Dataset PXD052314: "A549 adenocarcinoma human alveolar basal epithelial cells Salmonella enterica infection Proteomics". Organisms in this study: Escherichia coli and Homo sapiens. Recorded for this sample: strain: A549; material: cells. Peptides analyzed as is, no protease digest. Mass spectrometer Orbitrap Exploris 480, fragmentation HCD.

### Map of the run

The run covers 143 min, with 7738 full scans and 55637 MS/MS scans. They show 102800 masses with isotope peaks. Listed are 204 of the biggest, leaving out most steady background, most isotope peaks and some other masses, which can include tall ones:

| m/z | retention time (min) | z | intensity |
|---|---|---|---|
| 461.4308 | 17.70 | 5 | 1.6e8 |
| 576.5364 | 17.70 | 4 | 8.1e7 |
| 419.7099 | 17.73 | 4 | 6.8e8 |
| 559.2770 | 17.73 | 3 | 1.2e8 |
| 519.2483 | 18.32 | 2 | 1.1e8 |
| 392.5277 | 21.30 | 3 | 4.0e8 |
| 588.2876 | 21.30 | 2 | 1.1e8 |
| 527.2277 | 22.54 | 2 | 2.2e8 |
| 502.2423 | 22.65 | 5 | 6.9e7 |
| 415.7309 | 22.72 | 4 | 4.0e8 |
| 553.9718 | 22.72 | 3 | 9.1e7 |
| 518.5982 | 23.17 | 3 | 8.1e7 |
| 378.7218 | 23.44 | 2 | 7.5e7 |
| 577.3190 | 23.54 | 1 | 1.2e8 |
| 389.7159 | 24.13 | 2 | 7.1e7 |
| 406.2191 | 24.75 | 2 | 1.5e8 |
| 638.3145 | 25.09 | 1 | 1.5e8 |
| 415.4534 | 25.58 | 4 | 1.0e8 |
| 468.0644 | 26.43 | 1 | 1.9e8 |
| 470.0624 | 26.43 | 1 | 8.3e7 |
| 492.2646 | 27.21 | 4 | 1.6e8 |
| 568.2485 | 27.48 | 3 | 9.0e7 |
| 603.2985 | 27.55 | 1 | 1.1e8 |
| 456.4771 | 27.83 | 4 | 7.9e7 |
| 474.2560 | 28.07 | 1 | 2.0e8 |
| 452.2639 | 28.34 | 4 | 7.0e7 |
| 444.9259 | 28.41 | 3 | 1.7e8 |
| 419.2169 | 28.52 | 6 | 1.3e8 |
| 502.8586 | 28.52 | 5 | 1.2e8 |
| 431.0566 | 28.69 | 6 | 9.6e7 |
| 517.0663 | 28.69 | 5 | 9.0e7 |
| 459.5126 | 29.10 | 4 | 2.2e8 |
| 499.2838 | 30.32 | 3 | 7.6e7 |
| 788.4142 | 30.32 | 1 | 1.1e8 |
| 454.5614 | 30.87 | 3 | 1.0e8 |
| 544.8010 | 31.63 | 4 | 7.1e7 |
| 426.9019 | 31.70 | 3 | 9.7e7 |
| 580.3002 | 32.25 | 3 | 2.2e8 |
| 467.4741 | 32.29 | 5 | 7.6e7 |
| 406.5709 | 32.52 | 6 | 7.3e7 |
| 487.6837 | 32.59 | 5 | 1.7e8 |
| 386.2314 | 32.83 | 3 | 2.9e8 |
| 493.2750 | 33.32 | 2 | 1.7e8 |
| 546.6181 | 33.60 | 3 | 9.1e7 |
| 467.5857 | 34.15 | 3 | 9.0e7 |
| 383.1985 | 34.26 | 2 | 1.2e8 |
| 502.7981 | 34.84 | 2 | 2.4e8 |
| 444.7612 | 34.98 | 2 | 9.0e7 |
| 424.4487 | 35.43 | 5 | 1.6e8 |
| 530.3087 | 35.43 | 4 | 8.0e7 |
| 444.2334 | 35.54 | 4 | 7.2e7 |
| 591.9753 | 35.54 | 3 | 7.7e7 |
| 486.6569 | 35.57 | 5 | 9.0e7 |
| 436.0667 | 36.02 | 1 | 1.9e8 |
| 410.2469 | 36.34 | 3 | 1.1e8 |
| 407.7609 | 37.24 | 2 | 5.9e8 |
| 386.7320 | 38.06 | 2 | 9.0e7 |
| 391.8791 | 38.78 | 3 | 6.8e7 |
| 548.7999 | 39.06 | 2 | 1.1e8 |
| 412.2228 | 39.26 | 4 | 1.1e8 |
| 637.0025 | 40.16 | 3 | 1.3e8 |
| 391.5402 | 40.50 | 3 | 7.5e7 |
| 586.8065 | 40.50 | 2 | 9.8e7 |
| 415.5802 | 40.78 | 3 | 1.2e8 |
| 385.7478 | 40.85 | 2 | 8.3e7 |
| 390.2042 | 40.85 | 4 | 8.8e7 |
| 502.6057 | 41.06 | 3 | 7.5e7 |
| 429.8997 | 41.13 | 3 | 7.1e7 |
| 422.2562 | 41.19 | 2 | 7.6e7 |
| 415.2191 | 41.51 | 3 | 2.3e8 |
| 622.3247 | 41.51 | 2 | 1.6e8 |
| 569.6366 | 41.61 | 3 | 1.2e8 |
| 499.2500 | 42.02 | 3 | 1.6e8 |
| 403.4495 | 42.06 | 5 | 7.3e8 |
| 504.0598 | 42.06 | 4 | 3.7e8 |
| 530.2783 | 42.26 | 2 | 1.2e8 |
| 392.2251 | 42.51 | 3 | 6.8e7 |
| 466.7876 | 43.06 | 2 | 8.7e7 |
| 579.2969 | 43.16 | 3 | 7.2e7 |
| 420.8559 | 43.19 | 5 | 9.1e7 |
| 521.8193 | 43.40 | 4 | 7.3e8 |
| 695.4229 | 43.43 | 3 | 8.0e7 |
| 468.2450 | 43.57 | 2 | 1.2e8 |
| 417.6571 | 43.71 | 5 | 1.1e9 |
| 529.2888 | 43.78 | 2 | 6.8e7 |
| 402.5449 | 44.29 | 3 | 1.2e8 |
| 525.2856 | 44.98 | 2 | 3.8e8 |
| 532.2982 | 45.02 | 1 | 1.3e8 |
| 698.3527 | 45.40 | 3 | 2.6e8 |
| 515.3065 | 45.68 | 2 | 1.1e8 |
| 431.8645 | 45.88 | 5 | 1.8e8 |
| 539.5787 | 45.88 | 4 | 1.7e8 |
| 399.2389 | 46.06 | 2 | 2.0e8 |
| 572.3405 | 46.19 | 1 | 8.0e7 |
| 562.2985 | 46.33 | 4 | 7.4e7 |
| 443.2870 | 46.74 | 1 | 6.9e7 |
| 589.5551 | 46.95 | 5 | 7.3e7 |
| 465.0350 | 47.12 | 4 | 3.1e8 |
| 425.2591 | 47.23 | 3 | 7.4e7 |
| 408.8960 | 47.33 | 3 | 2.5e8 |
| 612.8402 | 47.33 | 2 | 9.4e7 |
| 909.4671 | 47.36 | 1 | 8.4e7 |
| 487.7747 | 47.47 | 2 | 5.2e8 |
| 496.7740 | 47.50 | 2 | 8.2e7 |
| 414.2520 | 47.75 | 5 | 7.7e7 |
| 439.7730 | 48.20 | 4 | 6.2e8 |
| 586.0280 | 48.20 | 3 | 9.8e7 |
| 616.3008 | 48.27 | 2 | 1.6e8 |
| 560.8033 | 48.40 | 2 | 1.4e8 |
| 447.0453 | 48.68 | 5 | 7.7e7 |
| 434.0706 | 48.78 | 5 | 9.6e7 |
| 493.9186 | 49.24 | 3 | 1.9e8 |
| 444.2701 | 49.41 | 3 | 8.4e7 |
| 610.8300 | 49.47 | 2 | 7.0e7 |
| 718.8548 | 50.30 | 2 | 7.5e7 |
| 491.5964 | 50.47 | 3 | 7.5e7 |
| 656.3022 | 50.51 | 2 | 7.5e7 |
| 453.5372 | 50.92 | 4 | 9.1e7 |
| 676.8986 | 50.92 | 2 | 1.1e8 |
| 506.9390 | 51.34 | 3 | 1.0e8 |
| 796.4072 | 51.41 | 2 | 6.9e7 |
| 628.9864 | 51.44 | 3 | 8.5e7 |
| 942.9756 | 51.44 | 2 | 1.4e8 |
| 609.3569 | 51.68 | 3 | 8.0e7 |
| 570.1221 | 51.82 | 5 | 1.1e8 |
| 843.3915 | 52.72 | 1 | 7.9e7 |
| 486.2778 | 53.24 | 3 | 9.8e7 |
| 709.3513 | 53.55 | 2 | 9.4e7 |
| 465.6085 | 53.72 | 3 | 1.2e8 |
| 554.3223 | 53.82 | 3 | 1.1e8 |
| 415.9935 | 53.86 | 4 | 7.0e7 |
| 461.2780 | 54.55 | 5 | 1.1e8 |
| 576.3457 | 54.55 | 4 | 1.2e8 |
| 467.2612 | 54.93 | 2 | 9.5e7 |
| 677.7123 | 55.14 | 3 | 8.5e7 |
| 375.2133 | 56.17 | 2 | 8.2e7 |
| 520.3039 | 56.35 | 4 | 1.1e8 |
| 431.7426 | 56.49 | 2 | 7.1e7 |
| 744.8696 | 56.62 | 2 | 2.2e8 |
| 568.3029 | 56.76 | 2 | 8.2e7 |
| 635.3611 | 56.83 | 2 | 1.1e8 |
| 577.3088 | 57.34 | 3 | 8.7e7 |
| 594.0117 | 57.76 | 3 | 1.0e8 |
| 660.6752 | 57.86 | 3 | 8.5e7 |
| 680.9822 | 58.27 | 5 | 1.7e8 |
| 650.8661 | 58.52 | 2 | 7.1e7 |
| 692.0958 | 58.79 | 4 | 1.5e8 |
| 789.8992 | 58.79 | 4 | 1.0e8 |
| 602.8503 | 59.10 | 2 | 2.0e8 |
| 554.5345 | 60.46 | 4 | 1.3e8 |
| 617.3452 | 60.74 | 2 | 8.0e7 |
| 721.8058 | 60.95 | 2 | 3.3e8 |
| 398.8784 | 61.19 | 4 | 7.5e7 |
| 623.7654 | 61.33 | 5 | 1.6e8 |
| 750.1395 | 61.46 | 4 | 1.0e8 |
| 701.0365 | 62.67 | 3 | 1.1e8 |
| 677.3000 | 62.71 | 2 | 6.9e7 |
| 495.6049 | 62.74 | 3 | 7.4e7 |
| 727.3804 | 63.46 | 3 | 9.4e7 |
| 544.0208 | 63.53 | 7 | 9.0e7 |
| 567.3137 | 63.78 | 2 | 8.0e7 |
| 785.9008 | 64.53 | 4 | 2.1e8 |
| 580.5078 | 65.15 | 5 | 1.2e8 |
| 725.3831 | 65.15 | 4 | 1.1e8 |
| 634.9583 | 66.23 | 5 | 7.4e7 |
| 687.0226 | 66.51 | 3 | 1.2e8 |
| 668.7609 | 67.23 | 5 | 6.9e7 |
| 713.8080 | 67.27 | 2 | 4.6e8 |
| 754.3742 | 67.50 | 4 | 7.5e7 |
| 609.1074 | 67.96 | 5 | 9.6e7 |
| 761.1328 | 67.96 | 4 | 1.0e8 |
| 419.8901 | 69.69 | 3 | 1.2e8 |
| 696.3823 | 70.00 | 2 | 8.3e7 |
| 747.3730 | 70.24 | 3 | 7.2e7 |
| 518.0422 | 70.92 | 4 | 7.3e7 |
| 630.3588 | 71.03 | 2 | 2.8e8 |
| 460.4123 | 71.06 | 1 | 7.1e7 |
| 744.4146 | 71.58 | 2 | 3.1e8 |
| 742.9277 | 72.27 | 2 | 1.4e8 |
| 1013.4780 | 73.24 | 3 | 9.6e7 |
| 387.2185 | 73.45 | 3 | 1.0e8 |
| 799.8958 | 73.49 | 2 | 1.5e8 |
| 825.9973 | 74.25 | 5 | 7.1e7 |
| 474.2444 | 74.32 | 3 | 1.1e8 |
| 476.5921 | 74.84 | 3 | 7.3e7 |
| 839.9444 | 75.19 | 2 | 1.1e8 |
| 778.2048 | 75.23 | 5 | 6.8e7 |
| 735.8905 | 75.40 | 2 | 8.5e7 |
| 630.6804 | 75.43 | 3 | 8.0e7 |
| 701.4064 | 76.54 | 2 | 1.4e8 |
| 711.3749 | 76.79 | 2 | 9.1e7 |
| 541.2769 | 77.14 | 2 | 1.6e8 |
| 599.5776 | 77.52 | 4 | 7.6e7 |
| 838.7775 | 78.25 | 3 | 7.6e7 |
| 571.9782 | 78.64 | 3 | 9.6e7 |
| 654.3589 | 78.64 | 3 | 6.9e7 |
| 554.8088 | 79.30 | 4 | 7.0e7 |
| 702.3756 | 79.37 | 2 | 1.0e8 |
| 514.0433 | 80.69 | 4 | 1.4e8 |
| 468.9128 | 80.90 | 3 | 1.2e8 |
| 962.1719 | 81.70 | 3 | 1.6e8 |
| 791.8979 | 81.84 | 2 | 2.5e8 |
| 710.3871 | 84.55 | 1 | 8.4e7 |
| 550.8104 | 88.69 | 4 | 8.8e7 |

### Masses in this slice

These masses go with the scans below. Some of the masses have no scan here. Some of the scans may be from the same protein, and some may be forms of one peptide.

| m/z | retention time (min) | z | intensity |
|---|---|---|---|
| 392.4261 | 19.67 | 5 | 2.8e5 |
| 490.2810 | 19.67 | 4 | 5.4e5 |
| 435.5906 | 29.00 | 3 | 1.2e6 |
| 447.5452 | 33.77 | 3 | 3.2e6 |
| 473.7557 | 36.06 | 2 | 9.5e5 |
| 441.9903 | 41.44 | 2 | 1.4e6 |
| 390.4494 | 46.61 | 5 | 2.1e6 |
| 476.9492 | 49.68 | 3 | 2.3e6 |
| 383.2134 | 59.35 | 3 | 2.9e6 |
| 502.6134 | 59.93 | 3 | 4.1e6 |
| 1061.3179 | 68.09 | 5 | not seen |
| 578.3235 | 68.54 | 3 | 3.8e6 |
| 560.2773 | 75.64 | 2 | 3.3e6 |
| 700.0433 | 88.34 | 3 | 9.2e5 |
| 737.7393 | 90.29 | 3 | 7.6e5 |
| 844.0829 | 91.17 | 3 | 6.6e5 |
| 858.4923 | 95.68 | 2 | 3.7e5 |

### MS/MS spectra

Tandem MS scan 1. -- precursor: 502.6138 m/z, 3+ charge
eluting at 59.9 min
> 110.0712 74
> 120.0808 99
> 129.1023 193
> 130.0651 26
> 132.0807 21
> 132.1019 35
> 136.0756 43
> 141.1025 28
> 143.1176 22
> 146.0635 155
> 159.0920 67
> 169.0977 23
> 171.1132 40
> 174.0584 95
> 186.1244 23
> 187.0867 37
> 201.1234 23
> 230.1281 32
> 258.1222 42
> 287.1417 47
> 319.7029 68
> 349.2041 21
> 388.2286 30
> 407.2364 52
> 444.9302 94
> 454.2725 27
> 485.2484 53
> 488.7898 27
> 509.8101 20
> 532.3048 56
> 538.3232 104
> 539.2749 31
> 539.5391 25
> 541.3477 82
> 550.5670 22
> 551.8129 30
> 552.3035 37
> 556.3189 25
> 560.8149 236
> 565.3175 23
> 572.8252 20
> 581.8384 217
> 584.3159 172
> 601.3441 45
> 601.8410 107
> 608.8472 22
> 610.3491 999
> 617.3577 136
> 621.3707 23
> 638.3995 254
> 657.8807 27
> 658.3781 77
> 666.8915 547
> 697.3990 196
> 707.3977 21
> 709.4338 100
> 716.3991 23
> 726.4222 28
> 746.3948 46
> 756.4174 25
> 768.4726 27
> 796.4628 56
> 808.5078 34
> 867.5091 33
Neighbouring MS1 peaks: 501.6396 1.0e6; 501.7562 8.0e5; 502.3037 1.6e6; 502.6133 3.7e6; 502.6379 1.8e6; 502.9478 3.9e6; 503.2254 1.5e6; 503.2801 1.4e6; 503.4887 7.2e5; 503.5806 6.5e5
Top candidate: (+42.01)-MLGSGFKAERLRV (confidence 90%)
From: IST1 homolog (IST1, P53990)
Assigned peaks: 509.8101 -> y8++ | 538.3232 -> y9++ | 581.8384 -> y10++ | 388.2286 -> y10+++ | 610.3491 -> y11++ | 407.2364 -> y11+++ | 666.8915 -> y12++ | 444.9302 -> y12+++ | 174.0584 -> b1 | 287.1417 -> b2 | 726.4222 -> y6-NH3 | 601.3441 -> y11-H2O++ | 601.8410 -> y11-NH3++ | 657.8807 -> y12-H2O++ | 658.3781 -> y12-NH3++ | 146.0635 -> a1 | 143.1176 -> int(LG-CO) | 171.1132 -> int(LG) | 120.0808 -> imm. F

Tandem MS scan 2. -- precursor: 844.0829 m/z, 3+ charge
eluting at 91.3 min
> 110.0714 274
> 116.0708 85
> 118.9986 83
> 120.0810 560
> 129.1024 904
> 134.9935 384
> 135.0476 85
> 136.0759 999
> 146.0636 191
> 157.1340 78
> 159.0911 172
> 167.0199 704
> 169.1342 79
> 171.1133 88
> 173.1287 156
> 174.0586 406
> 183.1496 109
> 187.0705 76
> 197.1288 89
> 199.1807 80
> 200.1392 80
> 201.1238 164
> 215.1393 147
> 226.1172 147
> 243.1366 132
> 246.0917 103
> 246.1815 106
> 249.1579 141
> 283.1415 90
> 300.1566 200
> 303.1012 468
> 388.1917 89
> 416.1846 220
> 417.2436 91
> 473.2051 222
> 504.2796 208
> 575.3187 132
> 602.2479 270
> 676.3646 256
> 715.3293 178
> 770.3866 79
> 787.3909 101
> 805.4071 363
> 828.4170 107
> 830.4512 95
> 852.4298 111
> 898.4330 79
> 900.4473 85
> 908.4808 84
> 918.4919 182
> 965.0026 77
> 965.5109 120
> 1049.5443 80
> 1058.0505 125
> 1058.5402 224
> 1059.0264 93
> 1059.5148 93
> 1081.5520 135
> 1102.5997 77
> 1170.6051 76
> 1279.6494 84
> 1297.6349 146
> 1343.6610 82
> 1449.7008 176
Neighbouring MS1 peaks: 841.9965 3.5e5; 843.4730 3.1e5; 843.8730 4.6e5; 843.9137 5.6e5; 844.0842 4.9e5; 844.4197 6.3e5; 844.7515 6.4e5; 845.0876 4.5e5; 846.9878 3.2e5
Top candidate: (+42.01)-MELGELLYNKSEYIETASGNKV (confidence 99%)
From: Dynactin subunit 5 (DCTN5, Q9BTE1)
Assigned peaks: 246.1815 -> y2 | 417.2436 -> y4 | 504.2796 -> y5 | 575.3187 -> y6 | 676.3646 -> y7 | 805.4071 -> y8 | 918.4919 -> y9 | 1081.5520 -> y10 | 1297.6349 -> y12 | 770.3866 -> y14++ | 965.0026 -> y17++ | 174.0586 -> b1 | 303.1012 -> b2 | 416.1846 -> b3 | 473.2051 -> b4 | 602.2479 -> b5 | 715.3293 -> b6 | 828.4170 -> b7 | 1449.7008 -> b12 | 787.3909 -> y8-H2O | 146.0636 -> a1 | 388.1917 -> a3 | 171.1133 -> int(LG) | 187.0705 -> int(GE) | 215.1393 -> int(EL-CO) | 243.1366 -> int(EL) | 300.1566 -> int(ELG) | 136.0759 -> imm. Y | 965.5109 -> y17++ isotope

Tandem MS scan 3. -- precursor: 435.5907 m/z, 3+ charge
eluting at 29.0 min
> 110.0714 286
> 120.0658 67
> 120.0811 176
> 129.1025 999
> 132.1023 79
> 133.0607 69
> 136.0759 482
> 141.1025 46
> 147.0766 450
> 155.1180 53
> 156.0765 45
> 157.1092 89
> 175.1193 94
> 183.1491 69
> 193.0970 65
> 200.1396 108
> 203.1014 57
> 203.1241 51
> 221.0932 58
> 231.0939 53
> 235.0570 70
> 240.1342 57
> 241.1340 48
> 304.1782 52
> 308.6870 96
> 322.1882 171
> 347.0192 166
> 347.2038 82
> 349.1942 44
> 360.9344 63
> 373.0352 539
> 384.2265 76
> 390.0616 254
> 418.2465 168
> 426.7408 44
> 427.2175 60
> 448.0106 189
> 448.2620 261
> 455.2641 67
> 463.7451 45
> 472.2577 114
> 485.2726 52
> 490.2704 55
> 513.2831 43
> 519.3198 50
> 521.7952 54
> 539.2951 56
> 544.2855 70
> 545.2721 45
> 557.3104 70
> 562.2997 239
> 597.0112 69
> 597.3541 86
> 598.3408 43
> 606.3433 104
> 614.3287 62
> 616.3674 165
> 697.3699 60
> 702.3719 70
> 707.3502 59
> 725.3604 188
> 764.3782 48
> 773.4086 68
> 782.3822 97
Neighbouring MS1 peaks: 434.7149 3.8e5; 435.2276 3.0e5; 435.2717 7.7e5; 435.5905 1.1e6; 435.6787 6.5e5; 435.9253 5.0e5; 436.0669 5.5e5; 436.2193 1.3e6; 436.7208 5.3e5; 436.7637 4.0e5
Top candidate: KVFDAKPSAKTL (confidence 90%)
From: Heterogeneous nuclear ribonucleoprotein L-like (HNRNPLL, Q8WVV9)
Assigned peaks: 132.1023 -> y1 | 519.3198 -> y5 | 616.3674 -> y6 | 308.6870 -> y6++ | 539.2951 -> y10++ | 490.2704 -> b4 | 472.2577 -> b4-H2O | 544.2855 -> b5-NH3 | 120.0811 -> imm. F

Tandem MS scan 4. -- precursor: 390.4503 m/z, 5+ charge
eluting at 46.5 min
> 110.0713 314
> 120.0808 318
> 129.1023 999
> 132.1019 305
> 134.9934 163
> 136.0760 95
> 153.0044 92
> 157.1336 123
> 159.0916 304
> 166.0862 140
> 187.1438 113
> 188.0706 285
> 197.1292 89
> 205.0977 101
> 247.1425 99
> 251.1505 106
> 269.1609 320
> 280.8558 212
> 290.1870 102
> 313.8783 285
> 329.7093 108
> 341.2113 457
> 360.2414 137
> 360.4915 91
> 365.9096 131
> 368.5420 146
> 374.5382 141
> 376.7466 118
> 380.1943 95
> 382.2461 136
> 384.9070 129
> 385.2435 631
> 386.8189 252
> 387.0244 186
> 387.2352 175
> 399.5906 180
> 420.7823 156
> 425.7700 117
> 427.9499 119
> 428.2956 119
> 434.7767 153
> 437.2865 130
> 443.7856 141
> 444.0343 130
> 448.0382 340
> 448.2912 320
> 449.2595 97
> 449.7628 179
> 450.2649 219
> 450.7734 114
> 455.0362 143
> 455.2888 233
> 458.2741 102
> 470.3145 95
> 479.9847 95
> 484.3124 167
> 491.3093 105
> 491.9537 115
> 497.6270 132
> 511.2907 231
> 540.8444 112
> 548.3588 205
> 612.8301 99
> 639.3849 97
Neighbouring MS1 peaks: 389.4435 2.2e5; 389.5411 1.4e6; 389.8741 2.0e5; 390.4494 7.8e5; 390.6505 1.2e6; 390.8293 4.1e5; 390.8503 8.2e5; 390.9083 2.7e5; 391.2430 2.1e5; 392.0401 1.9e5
Top candidate: GRSRLAKVVKTLKEIHL (confidence 99%)
From: Syntaxin-binding protein 2 (STXBP2, Q15833)
Assigned peaks: 132.1019 -> y1 | 269.1609 -> y2 | 382.2461 -> y3 | 511.2907 -> y4 | 639.3849 -> y5 | 491.3093 -> y8++ | 540.8444 -> y9++ | 385.2435 -> b7++ | 434.7767 -> b8++ | 290.1870 -> b8+++ | 484.3124 -> b9++ | 548.3588 -> b10++ | 365.9096 -> b10+++ | 399.5906 -> b11+++ | 437.2865 -> b12+++ | 479.9847 -> b13+++ | 251.1505 -> y2-H2O | 247.1425 -> y4-H2O++ | 425.7700 -> b8-H2O++ | 380.1943 -> int(EIH) | 110.0713 -> imm. H

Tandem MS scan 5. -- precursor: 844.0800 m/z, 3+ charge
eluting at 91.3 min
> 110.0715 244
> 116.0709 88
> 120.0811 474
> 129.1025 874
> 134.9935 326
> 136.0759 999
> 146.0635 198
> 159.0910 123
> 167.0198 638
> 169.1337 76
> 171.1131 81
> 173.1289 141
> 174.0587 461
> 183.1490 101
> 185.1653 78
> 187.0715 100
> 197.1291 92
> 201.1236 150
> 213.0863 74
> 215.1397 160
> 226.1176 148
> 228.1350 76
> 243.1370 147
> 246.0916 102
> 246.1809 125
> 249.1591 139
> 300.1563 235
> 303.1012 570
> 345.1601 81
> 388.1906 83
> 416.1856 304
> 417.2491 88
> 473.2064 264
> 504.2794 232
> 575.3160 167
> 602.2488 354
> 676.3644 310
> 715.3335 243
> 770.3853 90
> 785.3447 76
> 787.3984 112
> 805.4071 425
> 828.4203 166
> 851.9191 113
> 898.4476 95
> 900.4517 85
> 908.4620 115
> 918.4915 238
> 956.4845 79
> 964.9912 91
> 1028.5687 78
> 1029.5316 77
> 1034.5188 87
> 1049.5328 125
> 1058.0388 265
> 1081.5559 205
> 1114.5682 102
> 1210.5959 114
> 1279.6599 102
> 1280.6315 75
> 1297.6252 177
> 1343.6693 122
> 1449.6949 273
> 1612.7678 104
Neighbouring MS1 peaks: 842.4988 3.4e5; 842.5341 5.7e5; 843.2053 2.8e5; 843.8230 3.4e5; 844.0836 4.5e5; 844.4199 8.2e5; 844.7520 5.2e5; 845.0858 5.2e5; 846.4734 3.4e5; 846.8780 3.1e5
Same precursor as scan 2 and at about the same time. Recurring here: that scan's y5, y6, y7, y8, y9, y10, y12 and y14++.
Top candidate: (+42.01)-MELGELLYNKSEYIETASGNKV (confidence 90%)
From: Dynactin subunit 5 (DCTN5, Q9BTE1)
Assigned peaks: 246.1809 -> y2 | 417.2491 -> y4 | 504.2794 -> y5 | 575.3160 -> y6 | 676.3644 -> y7 | 805.4071 -> y8 | 918.4915 -> y9 | 1081.5559 -> y10 | 1210.5959 -> y11 | 1297.6252 -> y12 | 770.3853 -> y14++ | 851.9191 -> y15++ | 908.4620 -> y16++ | 1029.5316 -> y18++ | 1058.0388 -> y19++ | 1114.5682 -> y20++ | 174.0587 -> b1 | 303.1012 -> b2 | 416.1856 -> b3 | 473.2064 -> b4 | 602.2488 -> b5 | 715.3335 -> b6 | 828.4203 -> b7 | 1449.6949 -> b12 | 1612.7678 -> b13 | 787.3984 -> y8-H2O | 956.4845 -> y17-NH3++ | 1049.5328 -> y19-NH3++ | 146.0635 -> a1 | 388.1906 -> a3 | 171.1131 -> int(LG) | 187.0715 -> int(GE) | 300.1563 -> int(ELG) | 136.0759 -> imm. Y

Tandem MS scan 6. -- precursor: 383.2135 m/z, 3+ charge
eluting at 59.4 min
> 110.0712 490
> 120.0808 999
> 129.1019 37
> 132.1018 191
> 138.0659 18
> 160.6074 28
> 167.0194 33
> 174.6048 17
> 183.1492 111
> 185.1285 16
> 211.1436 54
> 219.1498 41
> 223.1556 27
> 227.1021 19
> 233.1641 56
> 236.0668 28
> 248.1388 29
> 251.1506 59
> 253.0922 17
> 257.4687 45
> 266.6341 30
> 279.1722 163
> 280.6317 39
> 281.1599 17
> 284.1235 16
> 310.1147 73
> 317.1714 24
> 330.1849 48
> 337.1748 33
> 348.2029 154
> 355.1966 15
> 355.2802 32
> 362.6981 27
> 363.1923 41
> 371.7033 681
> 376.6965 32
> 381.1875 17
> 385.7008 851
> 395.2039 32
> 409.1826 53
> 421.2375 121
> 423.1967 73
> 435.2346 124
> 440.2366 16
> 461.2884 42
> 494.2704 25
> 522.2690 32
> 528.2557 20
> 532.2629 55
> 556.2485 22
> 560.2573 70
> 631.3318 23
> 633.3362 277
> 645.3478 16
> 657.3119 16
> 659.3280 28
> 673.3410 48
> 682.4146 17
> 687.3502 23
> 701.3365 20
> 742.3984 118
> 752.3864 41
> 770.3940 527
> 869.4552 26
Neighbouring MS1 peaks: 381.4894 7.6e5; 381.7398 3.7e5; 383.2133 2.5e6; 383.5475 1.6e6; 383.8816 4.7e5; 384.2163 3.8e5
Top candidate: PLHIGDHVFI (confidence 99%)
From: Dynactin subunit 5 (DCTN5, Q9BTE1)
Assigned peaks: 132.1018 -> y1 | 279.1722 -> y2 | 687.3502 -> y6 | 211.1436 -> b2 | 348.2029 -> b3 | 174.6048 -> b3++ | 461.2884 -> b4 | 633.3362 -> b6 | 317.1714 -> b6++ | 770.3940 -> b7 | 385.7008 -> b7++ | 869.4552 -> b8 | 435.2346 -> b8++ | 752.3864 -> b7-H2O | 376.6965 -> b7-H2O++ | 183.1492 -> a2 | 742.3984 -> a7 | 223.1556 -> int(LH-CO) | 251.1506 -> int(LH) | 253.0922 -> int(DH) | 310.1147 -> int(GDH) | 409.1826 -> int(GDHV) | 423.1967 -> int(HIGD) | 110.0712 -> imm. H | 120.0808 -> imm. F

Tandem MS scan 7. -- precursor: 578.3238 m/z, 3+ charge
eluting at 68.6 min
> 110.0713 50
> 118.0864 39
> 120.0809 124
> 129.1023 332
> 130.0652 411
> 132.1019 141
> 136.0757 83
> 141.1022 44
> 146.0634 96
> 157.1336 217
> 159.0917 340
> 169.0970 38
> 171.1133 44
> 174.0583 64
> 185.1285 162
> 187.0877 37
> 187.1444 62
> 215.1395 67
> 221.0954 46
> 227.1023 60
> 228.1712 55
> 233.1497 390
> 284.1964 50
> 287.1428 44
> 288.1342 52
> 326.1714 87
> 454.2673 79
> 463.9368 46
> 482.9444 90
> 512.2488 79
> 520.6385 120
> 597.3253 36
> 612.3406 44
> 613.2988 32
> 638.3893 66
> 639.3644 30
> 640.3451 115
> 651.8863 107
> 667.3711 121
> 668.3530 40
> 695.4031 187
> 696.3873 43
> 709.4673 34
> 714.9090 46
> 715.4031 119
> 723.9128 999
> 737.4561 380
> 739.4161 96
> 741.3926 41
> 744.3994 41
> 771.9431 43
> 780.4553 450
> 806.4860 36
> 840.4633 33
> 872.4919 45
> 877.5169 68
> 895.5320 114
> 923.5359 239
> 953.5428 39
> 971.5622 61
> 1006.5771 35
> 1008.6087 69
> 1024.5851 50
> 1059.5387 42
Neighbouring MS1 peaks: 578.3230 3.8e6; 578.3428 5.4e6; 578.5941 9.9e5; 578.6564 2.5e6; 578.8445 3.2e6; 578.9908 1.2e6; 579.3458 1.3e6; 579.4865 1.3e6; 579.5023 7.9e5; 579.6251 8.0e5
Compared with scan 1, this peptide measures about 227.13 Da heavier. Shared peaks include scan 1's b1 and b2. Shifted by that mass, divided by the ion's charge: scan 1's y9++ to 651.8863 (y11++ here), y10++ to 695.4031 (y12++ here), y10+++ to 463.9368 (y12+++ here), y11++ to 723.9128 (y13++ here), y11+++ to 482.9444 (y13+++ here).
Top candidate: (+42.01)-MLGSGFKAERLRVNL (confidence 90%)
From: IST1 homolog (IST1, P53990)
Assigned peaks: 132.1019 -> y1 | 651.8863 -> y11++ | 695.4031 -> y12++ | 463.9368 -> y12+++ | 723.9128 -> y13++ | 482.9444 -> y13+++ | 780.4553 -> y14++ | 520.6385 -> y14+++ | 174.0583 -> b1 | 287.1428 -> b2 | 714.9090 -> y13-H2O++ | 715.4031 -> y13-NH3++ | 771.9431 -> y14-NH3++ | 146.0634 -> a1 | 120.0809 -> imm. F
Probably mixed in: ALVKPEVWTL/2 at m/z 578.34, with 185.1285 -> b2 | 233.1497 -> y2 | 284.1964 -> b3 | 638.3893 -> b6 | 737.4561 -> b7 | 872.4919 -> y7 | 923.5359 -> b8 | 971.5622 -> y8 | 1024.5851 -> b9

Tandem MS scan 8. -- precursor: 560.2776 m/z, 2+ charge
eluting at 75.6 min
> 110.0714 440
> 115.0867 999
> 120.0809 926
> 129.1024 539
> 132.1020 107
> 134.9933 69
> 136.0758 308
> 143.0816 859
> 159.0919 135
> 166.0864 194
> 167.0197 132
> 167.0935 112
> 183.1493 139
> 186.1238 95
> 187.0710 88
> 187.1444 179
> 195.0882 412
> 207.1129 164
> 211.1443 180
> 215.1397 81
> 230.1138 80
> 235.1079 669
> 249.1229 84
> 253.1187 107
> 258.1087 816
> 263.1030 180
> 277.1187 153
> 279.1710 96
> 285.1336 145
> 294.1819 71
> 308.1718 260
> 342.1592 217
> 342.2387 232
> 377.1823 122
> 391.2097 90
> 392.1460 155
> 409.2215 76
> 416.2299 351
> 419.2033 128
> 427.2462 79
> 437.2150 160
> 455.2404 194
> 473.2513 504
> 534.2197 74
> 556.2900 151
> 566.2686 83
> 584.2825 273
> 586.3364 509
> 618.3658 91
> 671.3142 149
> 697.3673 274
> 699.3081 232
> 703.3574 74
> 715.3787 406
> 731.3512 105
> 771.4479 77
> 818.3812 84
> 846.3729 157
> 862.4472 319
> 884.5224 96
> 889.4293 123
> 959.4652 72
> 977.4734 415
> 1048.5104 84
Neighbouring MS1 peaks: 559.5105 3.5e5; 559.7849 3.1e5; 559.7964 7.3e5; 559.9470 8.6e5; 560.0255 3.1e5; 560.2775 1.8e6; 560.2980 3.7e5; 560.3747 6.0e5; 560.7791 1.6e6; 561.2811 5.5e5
Top candidate: AADFEIGHFL (confidence 99%)
From: Nucleosome assembly protein 1-like 1 (NAP1L1, P55209)
Assigned peaks: 132.1020 -> y1 | 279.1710 -> y2 | 416.2299 -> y3 | 473.2513 -> y4 | 586.3364 -> y5 | 715.3787 -> y6 | 862.4472 -> y7 | 977.4734 -> y8 | 1048.5104 -> y9 | 143.0816 -> b2 | 258.1087 -> b3 | 534.2197 -> b5 | 455.2404 -> y4-H2O | 697.3673 -> y6-H2O | 959.4652 -> y8-H2O | 115.0867 -> a2 | 230.1138 -> a3 | 167.0935 -> int(GH-CO) | 187.0710 -> int(AD) | 195.0882 -> int(GH) | 235.1079 -> int(DF-CO) | 249.1229 -> int(FE-CO) | 263.1030 -> int(DF) | 277.1187 -> int(FE) | 285.1336 -> int(HF) | 308.1718 -> int(IGH) | 342.1592 -> int(GHF) | 392.1460 -> int(DFE) | 437.2150 -> int(EIGH) | 110.0714 -> imm. H | 120.0809 -> imm. F

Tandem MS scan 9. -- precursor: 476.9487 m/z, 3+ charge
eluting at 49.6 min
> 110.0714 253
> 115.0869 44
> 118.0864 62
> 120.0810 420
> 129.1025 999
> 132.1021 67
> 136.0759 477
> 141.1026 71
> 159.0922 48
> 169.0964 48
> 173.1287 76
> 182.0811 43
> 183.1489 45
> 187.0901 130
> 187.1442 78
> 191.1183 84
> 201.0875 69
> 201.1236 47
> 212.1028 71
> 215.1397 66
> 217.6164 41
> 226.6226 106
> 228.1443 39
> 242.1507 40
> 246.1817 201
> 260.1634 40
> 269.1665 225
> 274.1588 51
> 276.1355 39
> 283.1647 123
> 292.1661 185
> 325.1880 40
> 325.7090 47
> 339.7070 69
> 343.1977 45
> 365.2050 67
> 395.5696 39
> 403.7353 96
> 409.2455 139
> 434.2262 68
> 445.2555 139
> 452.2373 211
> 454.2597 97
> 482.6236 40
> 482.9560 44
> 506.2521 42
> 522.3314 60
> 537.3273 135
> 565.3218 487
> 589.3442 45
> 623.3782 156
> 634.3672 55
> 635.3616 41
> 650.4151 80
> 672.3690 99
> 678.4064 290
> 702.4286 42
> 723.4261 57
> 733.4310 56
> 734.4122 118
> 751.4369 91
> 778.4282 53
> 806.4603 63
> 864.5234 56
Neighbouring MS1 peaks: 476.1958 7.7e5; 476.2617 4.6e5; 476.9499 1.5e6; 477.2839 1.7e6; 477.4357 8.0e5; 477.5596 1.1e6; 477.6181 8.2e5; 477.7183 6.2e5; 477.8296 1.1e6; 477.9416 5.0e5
Top candidate: ARHSLLQTLYKV (confidence 99%)
From: Ran GTPase-activating protein 1 (RANGAP1, P46060)
Assigned peaks: 118.0864 -> y1 | 246.1817 -> y2 | 409.2455 -> y3 | 522.3314 -> y4 | 623.3782 -> y5 | 751.4369 -> y6 | 864.5234 -> y7 | 228.1443 -> b2 | 365.2050 -> b3 | 452.2373 -> b4 | 226.6226 -> b4++ | 565.3218 -> b5 | 283.1647 -> b5++ | 678.4064 -> b6 | 339.7070 -> b6++ | 806.4603 -> b7 | 403.7353 -> b7++ | 454.2597 -> b8++ | 733.4310 -> y6-H2O | 734.4122 -> y6-NH3 | 434.2262 -> b4-H2O | 217.6164 -> b4-H2O++ | 274.1588 -> b5-H2O++ | 445.2555 -> b8-H2O++ | 537.3273 -> a5 | 650.4151 -> a6 | 173.1287 -> int(SL-CO) | 187.1442 -> int(TL-CO) | 201.1236 -> int(SL) | 215.1397 -> int(TL) | 242.1507 -> int(LQ) | 292.1661 -> int(YK) | 325.1880 -> int(LQT-H2O) | 343.1977 -> int(LQT) | 110.0714 -> imm. H | 136.0759 -> imm. Y

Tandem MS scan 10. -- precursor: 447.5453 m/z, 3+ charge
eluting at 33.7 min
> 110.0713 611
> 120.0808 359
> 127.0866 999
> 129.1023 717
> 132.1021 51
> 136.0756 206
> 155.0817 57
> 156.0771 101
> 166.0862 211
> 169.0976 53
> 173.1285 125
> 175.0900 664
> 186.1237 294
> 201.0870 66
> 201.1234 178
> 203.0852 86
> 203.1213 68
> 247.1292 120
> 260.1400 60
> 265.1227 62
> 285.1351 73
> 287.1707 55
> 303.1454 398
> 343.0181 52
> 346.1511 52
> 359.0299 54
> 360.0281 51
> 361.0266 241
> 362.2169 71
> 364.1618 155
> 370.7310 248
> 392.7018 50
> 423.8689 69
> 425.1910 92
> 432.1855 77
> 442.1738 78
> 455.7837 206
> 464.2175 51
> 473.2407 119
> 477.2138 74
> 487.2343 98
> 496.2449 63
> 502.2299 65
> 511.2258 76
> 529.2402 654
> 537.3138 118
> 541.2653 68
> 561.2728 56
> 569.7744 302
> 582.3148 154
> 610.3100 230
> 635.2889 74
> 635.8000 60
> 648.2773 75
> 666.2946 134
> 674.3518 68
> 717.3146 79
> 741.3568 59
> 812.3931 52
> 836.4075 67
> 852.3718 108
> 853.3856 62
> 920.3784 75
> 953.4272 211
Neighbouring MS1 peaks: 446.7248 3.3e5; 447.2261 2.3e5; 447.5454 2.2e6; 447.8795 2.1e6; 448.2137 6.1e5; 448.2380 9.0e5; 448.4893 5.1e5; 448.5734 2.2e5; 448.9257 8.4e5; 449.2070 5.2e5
Top candidate: AMGKTWHPEHF (confidence 90%)
From: Paxillin (PXN, P49023)
Assigned peaks: 166.0862 -> y1 | 303.1454 -> y2 | 432.1855 -> y3 | 529.2402 -> y4 | 265.1227 -> y4++ | 666.2946 -> y5 | 852.3718 -> y6 | 953.4272 -> y7 | 477.2138 -> y7++ | 541.2653 -> y8++ | 569.7744 -> y9++ | 635.2889 -> y10++ | 423.8689 -> y10+++ | 203.0852 -> b2 | 812.3931 -> b7 | 285.1351 -> y2-H2O | 511.2258 -> y4-H2O | 648.2773 -> y5-H2O | 561.2728 -> y9-NH3++ | 175.0900 -> a2 | 186.1237 -> int(GK) | 287.1707 -> int(GKT) | 346.1511 -> int(HPE-H2O) | 364.1618 -> int(HPE) | 425.1910 -> int(TWH) | 110.0713 -> imm. H | 120.0808 -> imm. F

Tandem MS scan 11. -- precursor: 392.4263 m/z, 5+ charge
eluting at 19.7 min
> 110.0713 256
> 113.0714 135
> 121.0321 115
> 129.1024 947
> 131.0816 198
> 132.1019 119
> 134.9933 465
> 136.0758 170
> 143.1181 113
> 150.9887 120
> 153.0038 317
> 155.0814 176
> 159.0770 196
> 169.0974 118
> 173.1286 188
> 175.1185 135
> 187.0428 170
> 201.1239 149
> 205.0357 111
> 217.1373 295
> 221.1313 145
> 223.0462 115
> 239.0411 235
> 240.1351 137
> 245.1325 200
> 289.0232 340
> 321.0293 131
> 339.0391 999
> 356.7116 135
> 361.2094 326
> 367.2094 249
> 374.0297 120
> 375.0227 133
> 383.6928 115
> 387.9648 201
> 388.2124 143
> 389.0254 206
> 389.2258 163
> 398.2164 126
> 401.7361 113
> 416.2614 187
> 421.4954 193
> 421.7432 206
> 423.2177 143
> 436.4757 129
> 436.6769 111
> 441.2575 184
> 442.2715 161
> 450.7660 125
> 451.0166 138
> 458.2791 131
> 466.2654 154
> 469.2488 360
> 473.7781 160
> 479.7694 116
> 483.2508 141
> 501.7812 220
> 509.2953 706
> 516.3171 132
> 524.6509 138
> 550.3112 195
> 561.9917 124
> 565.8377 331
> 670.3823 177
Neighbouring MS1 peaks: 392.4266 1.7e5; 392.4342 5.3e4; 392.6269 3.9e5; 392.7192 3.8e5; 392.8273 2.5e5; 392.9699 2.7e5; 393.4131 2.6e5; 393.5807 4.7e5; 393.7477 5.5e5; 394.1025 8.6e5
Top candidate: GTVEKAEIIADKQSGKKR (confidence 90%)
From: Heterogeneous nuclear ribonucleoprotein A0 (HNRNPA0, Q13151)
Assigned peaks: 175.1185 -> y1 | 416.2614 -> y7++ | 473.7781 -> y8++ | 509.2953 -> y9++ | 565.8377 -> y10++ | 524.6509 -> y14+++ | 159.0770 -> b2 | 240.1351 -> b3-H2O | 131.0816 -> a2 | 389.0254 -> parent-NH3^5 | 389.2258 -> parent-NH3^5 isotope

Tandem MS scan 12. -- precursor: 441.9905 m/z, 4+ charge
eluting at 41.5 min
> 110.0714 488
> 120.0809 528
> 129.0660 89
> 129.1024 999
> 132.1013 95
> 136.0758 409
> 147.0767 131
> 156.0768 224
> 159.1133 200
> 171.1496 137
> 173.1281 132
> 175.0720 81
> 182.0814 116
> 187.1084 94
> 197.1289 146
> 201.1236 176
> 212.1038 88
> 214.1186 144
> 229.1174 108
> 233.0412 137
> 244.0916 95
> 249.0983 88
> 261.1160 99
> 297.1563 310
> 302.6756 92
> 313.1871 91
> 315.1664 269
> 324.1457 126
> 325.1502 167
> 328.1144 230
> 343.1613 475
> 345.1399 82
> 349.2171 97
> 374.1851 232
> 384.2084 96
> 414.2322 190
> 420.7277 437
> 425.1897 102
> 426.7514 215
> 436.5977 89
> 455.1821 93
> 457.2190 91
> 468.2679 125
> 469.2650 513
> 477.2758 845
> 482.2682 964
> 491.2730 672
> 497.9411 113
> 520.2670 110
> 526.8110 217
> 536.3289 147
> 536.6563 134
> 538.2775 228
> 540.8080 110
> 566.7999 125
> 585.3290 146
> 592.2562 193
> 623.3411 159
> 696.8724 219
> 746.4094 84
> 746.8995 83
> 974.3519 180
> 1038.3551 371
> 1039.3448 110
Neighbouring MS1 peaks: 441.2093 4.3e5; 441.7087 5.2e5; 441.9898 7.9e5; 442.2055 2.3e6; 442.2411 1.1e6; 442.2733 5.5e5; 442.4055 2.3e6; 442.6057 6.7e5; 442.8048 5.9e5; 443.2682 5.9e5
Top candidate: none found

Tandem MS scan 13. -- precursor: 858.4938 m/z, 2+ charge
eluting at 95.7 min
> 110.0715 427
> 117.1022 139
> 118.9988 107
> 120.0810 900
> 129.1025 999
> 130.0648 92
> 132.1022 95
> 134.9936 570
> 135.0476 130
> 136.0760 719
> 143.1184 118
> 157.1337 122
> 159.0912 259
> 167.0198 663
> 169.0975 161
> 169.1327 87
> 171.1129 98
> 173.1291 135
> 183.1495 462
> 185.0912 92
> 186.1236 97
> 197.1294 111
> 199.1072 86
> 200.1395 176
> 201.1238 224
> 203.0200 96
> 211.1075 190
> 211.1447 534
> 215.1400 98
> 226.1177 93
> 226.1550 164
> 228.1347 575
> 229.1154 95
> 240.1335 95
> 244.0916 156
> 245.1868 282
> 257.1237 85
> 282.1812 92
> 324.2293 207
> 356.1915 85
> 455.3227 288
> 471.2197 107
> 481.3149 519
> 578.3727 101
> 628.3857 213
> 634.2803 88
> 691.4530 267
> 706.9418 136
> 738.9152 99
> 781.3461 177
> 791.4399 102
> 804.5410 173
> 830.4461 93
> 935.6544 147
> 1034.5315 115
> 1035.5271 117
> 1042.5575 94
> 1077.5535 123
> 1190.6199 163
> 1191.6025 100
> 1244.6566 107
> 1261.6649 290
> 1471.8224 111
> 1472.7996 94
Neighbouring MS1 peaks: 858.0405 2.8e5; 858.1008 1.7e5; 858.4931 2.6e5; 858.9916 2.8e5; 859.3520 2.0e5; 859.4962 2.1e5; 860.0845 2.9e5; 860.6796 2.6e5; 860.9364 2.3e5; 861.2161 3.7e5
Top candidate: VQQDYFPKALAPLLL (confidence 99%)
From: Ran GTPase-activating protein 1 (RANGAP1, P46060)
Assigned peaks: 132.1022 -> y1 | 245.1868 -> y2 | 455.3227 -> y4 | 228.1347 -> b2 | 356.1915 -> b3 | 471.2197 -> b4 | 634.2803 -> b5 | 781.3461 -> b6 | 1077.5535 -> b9 | 1190.6199 -> b10 | 1261.6649 -> b11 | 1471.8224 -> b13 | 211.1075 -> b2-NH3 | 200.1395 -> a2 | 282.1812 -> int(LAP) | 324.2293 -> int(PLL) | 481.3149 -> int(PKALA) | 120.0810 -> imm. F | 136.0760 -> imm. Y

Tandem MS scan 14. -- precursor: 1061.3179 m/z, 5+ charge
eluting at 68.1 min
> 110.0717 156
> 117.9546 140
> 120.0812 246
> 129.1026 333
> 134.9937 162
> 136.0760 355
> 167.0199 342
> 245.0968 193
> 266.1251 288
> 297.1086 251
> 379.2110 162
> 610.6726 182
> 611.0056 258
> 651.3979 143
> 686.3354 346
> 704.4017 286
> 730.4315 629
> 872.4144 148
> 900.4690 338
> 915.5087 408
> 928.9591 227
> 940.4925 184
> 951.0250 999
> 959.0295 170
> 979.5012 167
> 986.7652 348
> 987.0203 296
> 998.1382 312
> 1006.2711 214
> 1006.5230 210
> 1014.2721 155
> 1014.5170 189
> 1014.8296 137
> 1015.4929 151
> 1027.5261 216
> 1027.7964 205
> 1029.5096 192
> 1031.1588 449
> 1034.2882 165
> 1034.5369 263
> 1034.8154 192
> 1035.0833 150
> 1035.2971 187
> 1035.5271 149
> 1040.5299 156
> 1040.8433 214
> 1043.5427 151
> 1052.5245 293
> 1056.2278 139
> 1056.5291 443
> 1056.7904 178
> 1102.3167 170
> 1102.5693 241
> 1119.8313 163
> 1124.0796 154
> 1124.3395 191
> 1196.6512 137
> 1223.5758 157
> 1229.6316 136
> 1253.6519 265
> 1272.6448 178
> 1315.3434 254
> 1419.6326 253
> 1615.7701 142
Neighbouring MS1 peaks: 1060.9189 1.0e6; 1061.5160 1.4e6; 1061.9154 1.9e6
Top candidate: no peptide assigned

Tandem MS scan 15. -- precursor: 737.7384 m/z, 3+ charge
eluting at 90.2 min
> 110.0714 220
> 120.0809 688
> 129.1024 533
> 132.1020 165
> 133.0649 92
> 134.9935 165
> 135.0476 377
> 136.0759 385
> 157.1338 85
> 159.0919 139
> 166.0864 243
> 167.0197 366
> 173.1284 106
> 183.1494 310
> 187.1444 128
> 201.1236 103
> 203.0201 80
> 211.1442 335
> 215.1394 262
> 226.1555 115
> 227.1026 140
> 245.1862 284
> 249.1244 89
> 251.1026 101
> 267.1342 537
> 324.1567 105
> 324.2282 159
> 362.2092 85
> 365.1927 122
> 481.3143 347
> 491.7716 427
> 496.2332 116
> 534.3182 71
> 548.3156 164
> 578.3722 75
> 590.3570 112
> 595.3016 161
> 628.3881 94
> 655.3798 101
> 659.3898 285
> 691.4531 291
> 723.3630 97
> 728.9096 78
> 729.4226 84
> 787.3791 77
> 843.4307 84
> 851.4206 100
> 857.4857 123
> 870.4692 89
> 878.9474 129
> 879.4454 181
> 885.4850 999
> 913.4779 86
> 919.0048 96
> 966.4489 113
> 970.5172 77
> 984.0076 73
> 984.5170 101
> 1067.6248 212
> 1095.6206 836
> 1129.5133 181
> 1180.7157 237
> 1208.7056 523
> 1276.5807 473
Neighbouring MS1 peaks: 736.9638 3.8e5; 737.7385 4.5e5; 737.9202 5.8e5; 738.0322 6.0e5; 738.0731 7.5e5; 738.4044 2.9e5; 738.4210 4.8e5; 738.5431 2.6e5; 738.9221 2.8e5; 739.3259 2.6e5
Compared with scan 13, the neutral mass is about 495.22 Da heavier. Shared peaks include that scan's y1 and y2. Moved by the same mass: that scan's b2 to 723.3630 (b6 here), b3 to 851.4206 (b7 here), b4 to 966.4489 (b8 here), b5 to 1129.5133 (b9 here), b6 to 1276.5807 (b10 here).
Top candidate: LNHMVQQDYFPKALAPLLL (confidence 99%)
From: Ran GTPase-activating protein 1 (RANGAP1, P46060)
Assigned peaks: 132.1020 -> y1 | 245.1862 -> y2 | 365.1927 -> b3 | 496.2332 -> b4 | 595.3016 -> b5 | 723.3630 -> b6 | 851.4206 -> b7 | 966.4489 -> b8 | 1129.5133 -> b9 | 1276.5807 -> b10 | 843.4307 -> b14++ | 878.9474 -> b15++ | 984.0076 -> b17++ | 324.2282 -> int(PLL) | 481.3143 -> int(PKALA) | 110.0714 -> imm. H | 120.0809 -> imm. F | 136.0759 -> imm. Y | 879.4454 -> b15++ isotope | 984.5170 -> b17++ isotope

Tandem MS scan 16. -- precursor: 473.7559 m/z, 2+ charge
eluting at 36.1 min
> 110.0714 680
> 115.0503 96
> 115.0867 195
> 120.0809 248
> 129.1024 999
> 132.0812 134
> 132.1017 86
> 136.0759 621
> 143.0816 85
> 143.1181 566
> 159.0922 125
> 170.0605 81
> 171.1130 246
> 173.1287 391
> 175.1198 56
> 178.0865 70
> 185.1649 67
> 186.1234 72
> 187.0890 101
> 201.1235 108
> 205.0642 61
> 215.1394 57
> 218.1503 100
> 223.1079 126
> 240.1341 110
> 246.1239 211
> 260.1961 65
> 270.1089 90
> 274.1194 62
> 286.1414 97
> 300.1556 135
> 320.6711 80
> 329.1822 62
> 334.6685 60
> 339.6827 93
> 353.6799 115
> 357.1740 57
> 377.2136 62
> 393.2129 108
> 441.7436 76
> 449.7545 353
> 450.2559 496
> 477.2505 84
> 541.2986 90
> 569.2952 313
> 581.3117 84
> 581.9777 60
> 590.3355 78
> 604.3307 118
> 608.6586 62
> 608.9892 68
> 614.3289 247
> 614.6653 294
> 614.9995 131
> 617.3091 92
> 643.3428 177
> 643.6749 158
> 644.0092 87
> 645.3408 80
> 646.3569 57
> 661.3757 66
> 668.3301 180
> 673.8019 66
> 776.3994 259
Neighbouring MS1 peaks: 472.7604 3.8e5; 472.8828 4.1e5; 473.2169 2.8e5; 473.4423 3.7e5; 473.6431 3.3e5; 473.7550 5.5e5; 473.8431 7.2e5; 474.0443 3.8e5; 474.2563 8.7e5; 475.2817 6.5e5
Top candidate: AVDALMQKA (confidence 99%)
From: Ran GTPase-activating protein 1 (RANGAP1, P46060)
Assigned peaks: 218.1503 -> y2 | 477.2505 -> y4 | 590.3355 -> y5 | 661.3757 -> y6 | 776.3994 -> y7 | 171.1130 -> b2 | 286.1414 -> b3 | 357.1740 -> b4 | 201.1235 -> y2-NH3 | 329.1822 -> y3-NH3 | 143.1181 -> a2

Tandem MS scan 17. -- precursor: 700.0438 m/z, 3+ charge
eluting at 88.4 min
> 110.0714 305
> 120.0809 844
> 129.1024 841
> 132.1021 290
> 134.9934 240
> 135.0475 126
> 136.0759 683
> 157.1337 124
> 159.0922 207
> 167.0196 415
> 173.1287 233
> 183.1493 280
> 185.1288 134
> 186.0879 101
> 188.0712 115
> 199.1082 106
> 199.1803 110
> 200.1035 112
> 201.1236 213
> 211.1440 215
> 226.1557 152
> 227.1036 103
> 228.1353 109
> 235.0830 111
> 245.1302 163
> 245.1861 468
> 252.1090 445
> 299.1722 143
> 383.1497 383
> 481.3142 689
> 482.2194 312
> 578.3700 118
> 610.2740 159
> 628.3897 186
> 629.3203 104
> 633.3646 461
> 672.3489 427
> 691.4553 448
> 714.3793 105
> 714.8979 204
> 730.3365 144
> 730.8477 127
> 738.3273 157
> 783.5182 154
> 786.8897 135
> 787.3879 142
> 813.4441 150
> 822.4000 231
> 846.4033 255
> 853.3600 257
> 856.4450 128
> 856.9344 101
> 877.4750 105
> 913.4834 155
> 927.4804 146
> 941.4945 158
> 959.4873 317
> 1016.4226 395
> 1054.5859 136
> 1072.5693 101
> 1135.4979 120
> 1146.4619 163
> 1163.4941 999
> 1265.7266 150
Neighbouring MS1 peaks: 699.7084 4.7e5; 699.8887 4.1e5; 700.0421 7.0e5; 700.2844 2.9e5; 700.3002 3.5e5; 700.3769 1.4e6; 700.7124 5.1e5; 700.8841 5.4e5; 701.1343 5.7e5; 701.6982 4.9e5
Relative to scan 15, this peptide measures about 113.08 Da lighter. Shared peaks include scan 15's y1 and y2. Moved by the same mass: that scan's b3 to 252.1090 (b2 here), b4 to 383.1497 (b3 here), b5 to 482.2194 (b4 here), b6 to 610.2740 (b5 here), b7 to 738.3273 (b6 here).
Top candidate: NHMVQQDYFPKALAPLLL (confidence 99%)
From: Ran GTPase-activating protein 1 (RANGAP1, P46060)
Assigned peaks: 132.1021 -> y1 | 245.1861 -> y2 | 252.1090 -> b2 | 383.1497 -> b3 | 482.2194 -> b4 | 610.2740 -> b5 | 738.3273 -> b6 | 853.3600 -> b7 | 1016.4226 -> b8 | 1163.4941 -> b9 | 730.3365 -> b12++ | 786.8897 -> b13++ | 822.4000 -> b14++ | 927.4804 -> b16++ | 235.0830 -> b2-NH3 | 1146.4619 -> b9-NH3 | 1135.4979 -> a9 | 157.1337 -> int(AL-CO) | 183.1493 -> int(PL-CO) | 185.1288 -> int(AL) | 211.1440 -> int(PL) | 226.1557 -> int(PK) | 228.1353 -> int(VQ) | 245.1302 -> int(FP) | 481.3142 -> int(PKALA) | 578.3700 -> int(PKALAP) | 110.0714 -> imm. H | 120.0809 -> imm. F | 136.0759 -> imm. Y | 787.3879 -> b13++ isotope

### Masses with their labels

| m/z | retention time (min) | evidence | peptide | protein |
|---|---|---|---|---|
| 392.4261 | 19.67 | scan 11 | GTVEKAEIIADKQSGKKR | HNRNPA0 |
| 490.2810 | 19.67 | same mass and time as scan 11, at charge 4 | GTVEKAEIIADKQSGKKR | HNRNPA0 |
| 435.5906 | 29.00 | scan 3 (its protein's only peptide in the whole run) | KVFDAKPSAKTL | HNRNPLL (rests on one peptide) |
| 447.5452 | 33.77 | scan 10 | AMGKTWHPEHF | PXN |
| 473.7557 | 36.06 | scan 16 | AVDALMQKA | RANGAP1 |
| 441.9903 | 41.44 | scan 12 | not assigned | - |
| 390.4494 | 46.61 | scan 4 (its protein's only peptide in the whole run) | GRSRLAKVVKTLKEIHL | STXBP2 (rests on one peptide) |
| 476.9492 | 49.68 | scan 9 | ARHSLLQTLYKV | RANGAP1 |
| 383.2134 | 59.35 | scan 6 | PLHIGDHVFI | DCTN5 |
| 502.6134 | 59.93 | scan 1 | (+42.01)-MLGSGFKAERLRV | IST1 |
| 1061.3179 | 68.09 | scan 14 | not assigned | - |
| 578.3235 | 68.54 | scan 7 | (+42.01)-MLGSGFKAERLRVNL | IST1 |
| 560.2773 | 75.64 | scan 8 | AADFEIGHFL | NAP1L1 |
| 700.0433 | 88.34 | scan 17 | NHMVQQDYFPKALAPLLL | RANGAP1 |
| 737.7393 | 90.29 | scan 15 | LNHMVQQDYFPKALAPLLL | RANGAP1 |
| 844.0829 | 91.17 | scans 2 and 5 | (+42.01)-MELGELLYNKSEYIETASGNKV | DCTN5 |
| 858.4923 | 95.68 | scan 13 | VQQDYFPKALAPLLL | RANGAP1 |

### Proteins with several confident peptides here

- Scans 1 and 7: 2 peptides of IST1 homolog (IST1, P53990). These scans cover residues 1-15 of its 364 residues.
- Scans 2, 5 and 6: 2 peptides of Dynactin subunit 5 (DCTN5, Q9BTE1). These scans cover residues 1-22 and 84-93 of its 182 residues.
- Scans 9, 13, 15, 16 and 17: 5 peptides of Ran GTPase-activating protein 1 (RANGAP1, P46060). These scans cover residues 493-501, 542-560 and 576-587 of its 587 residues.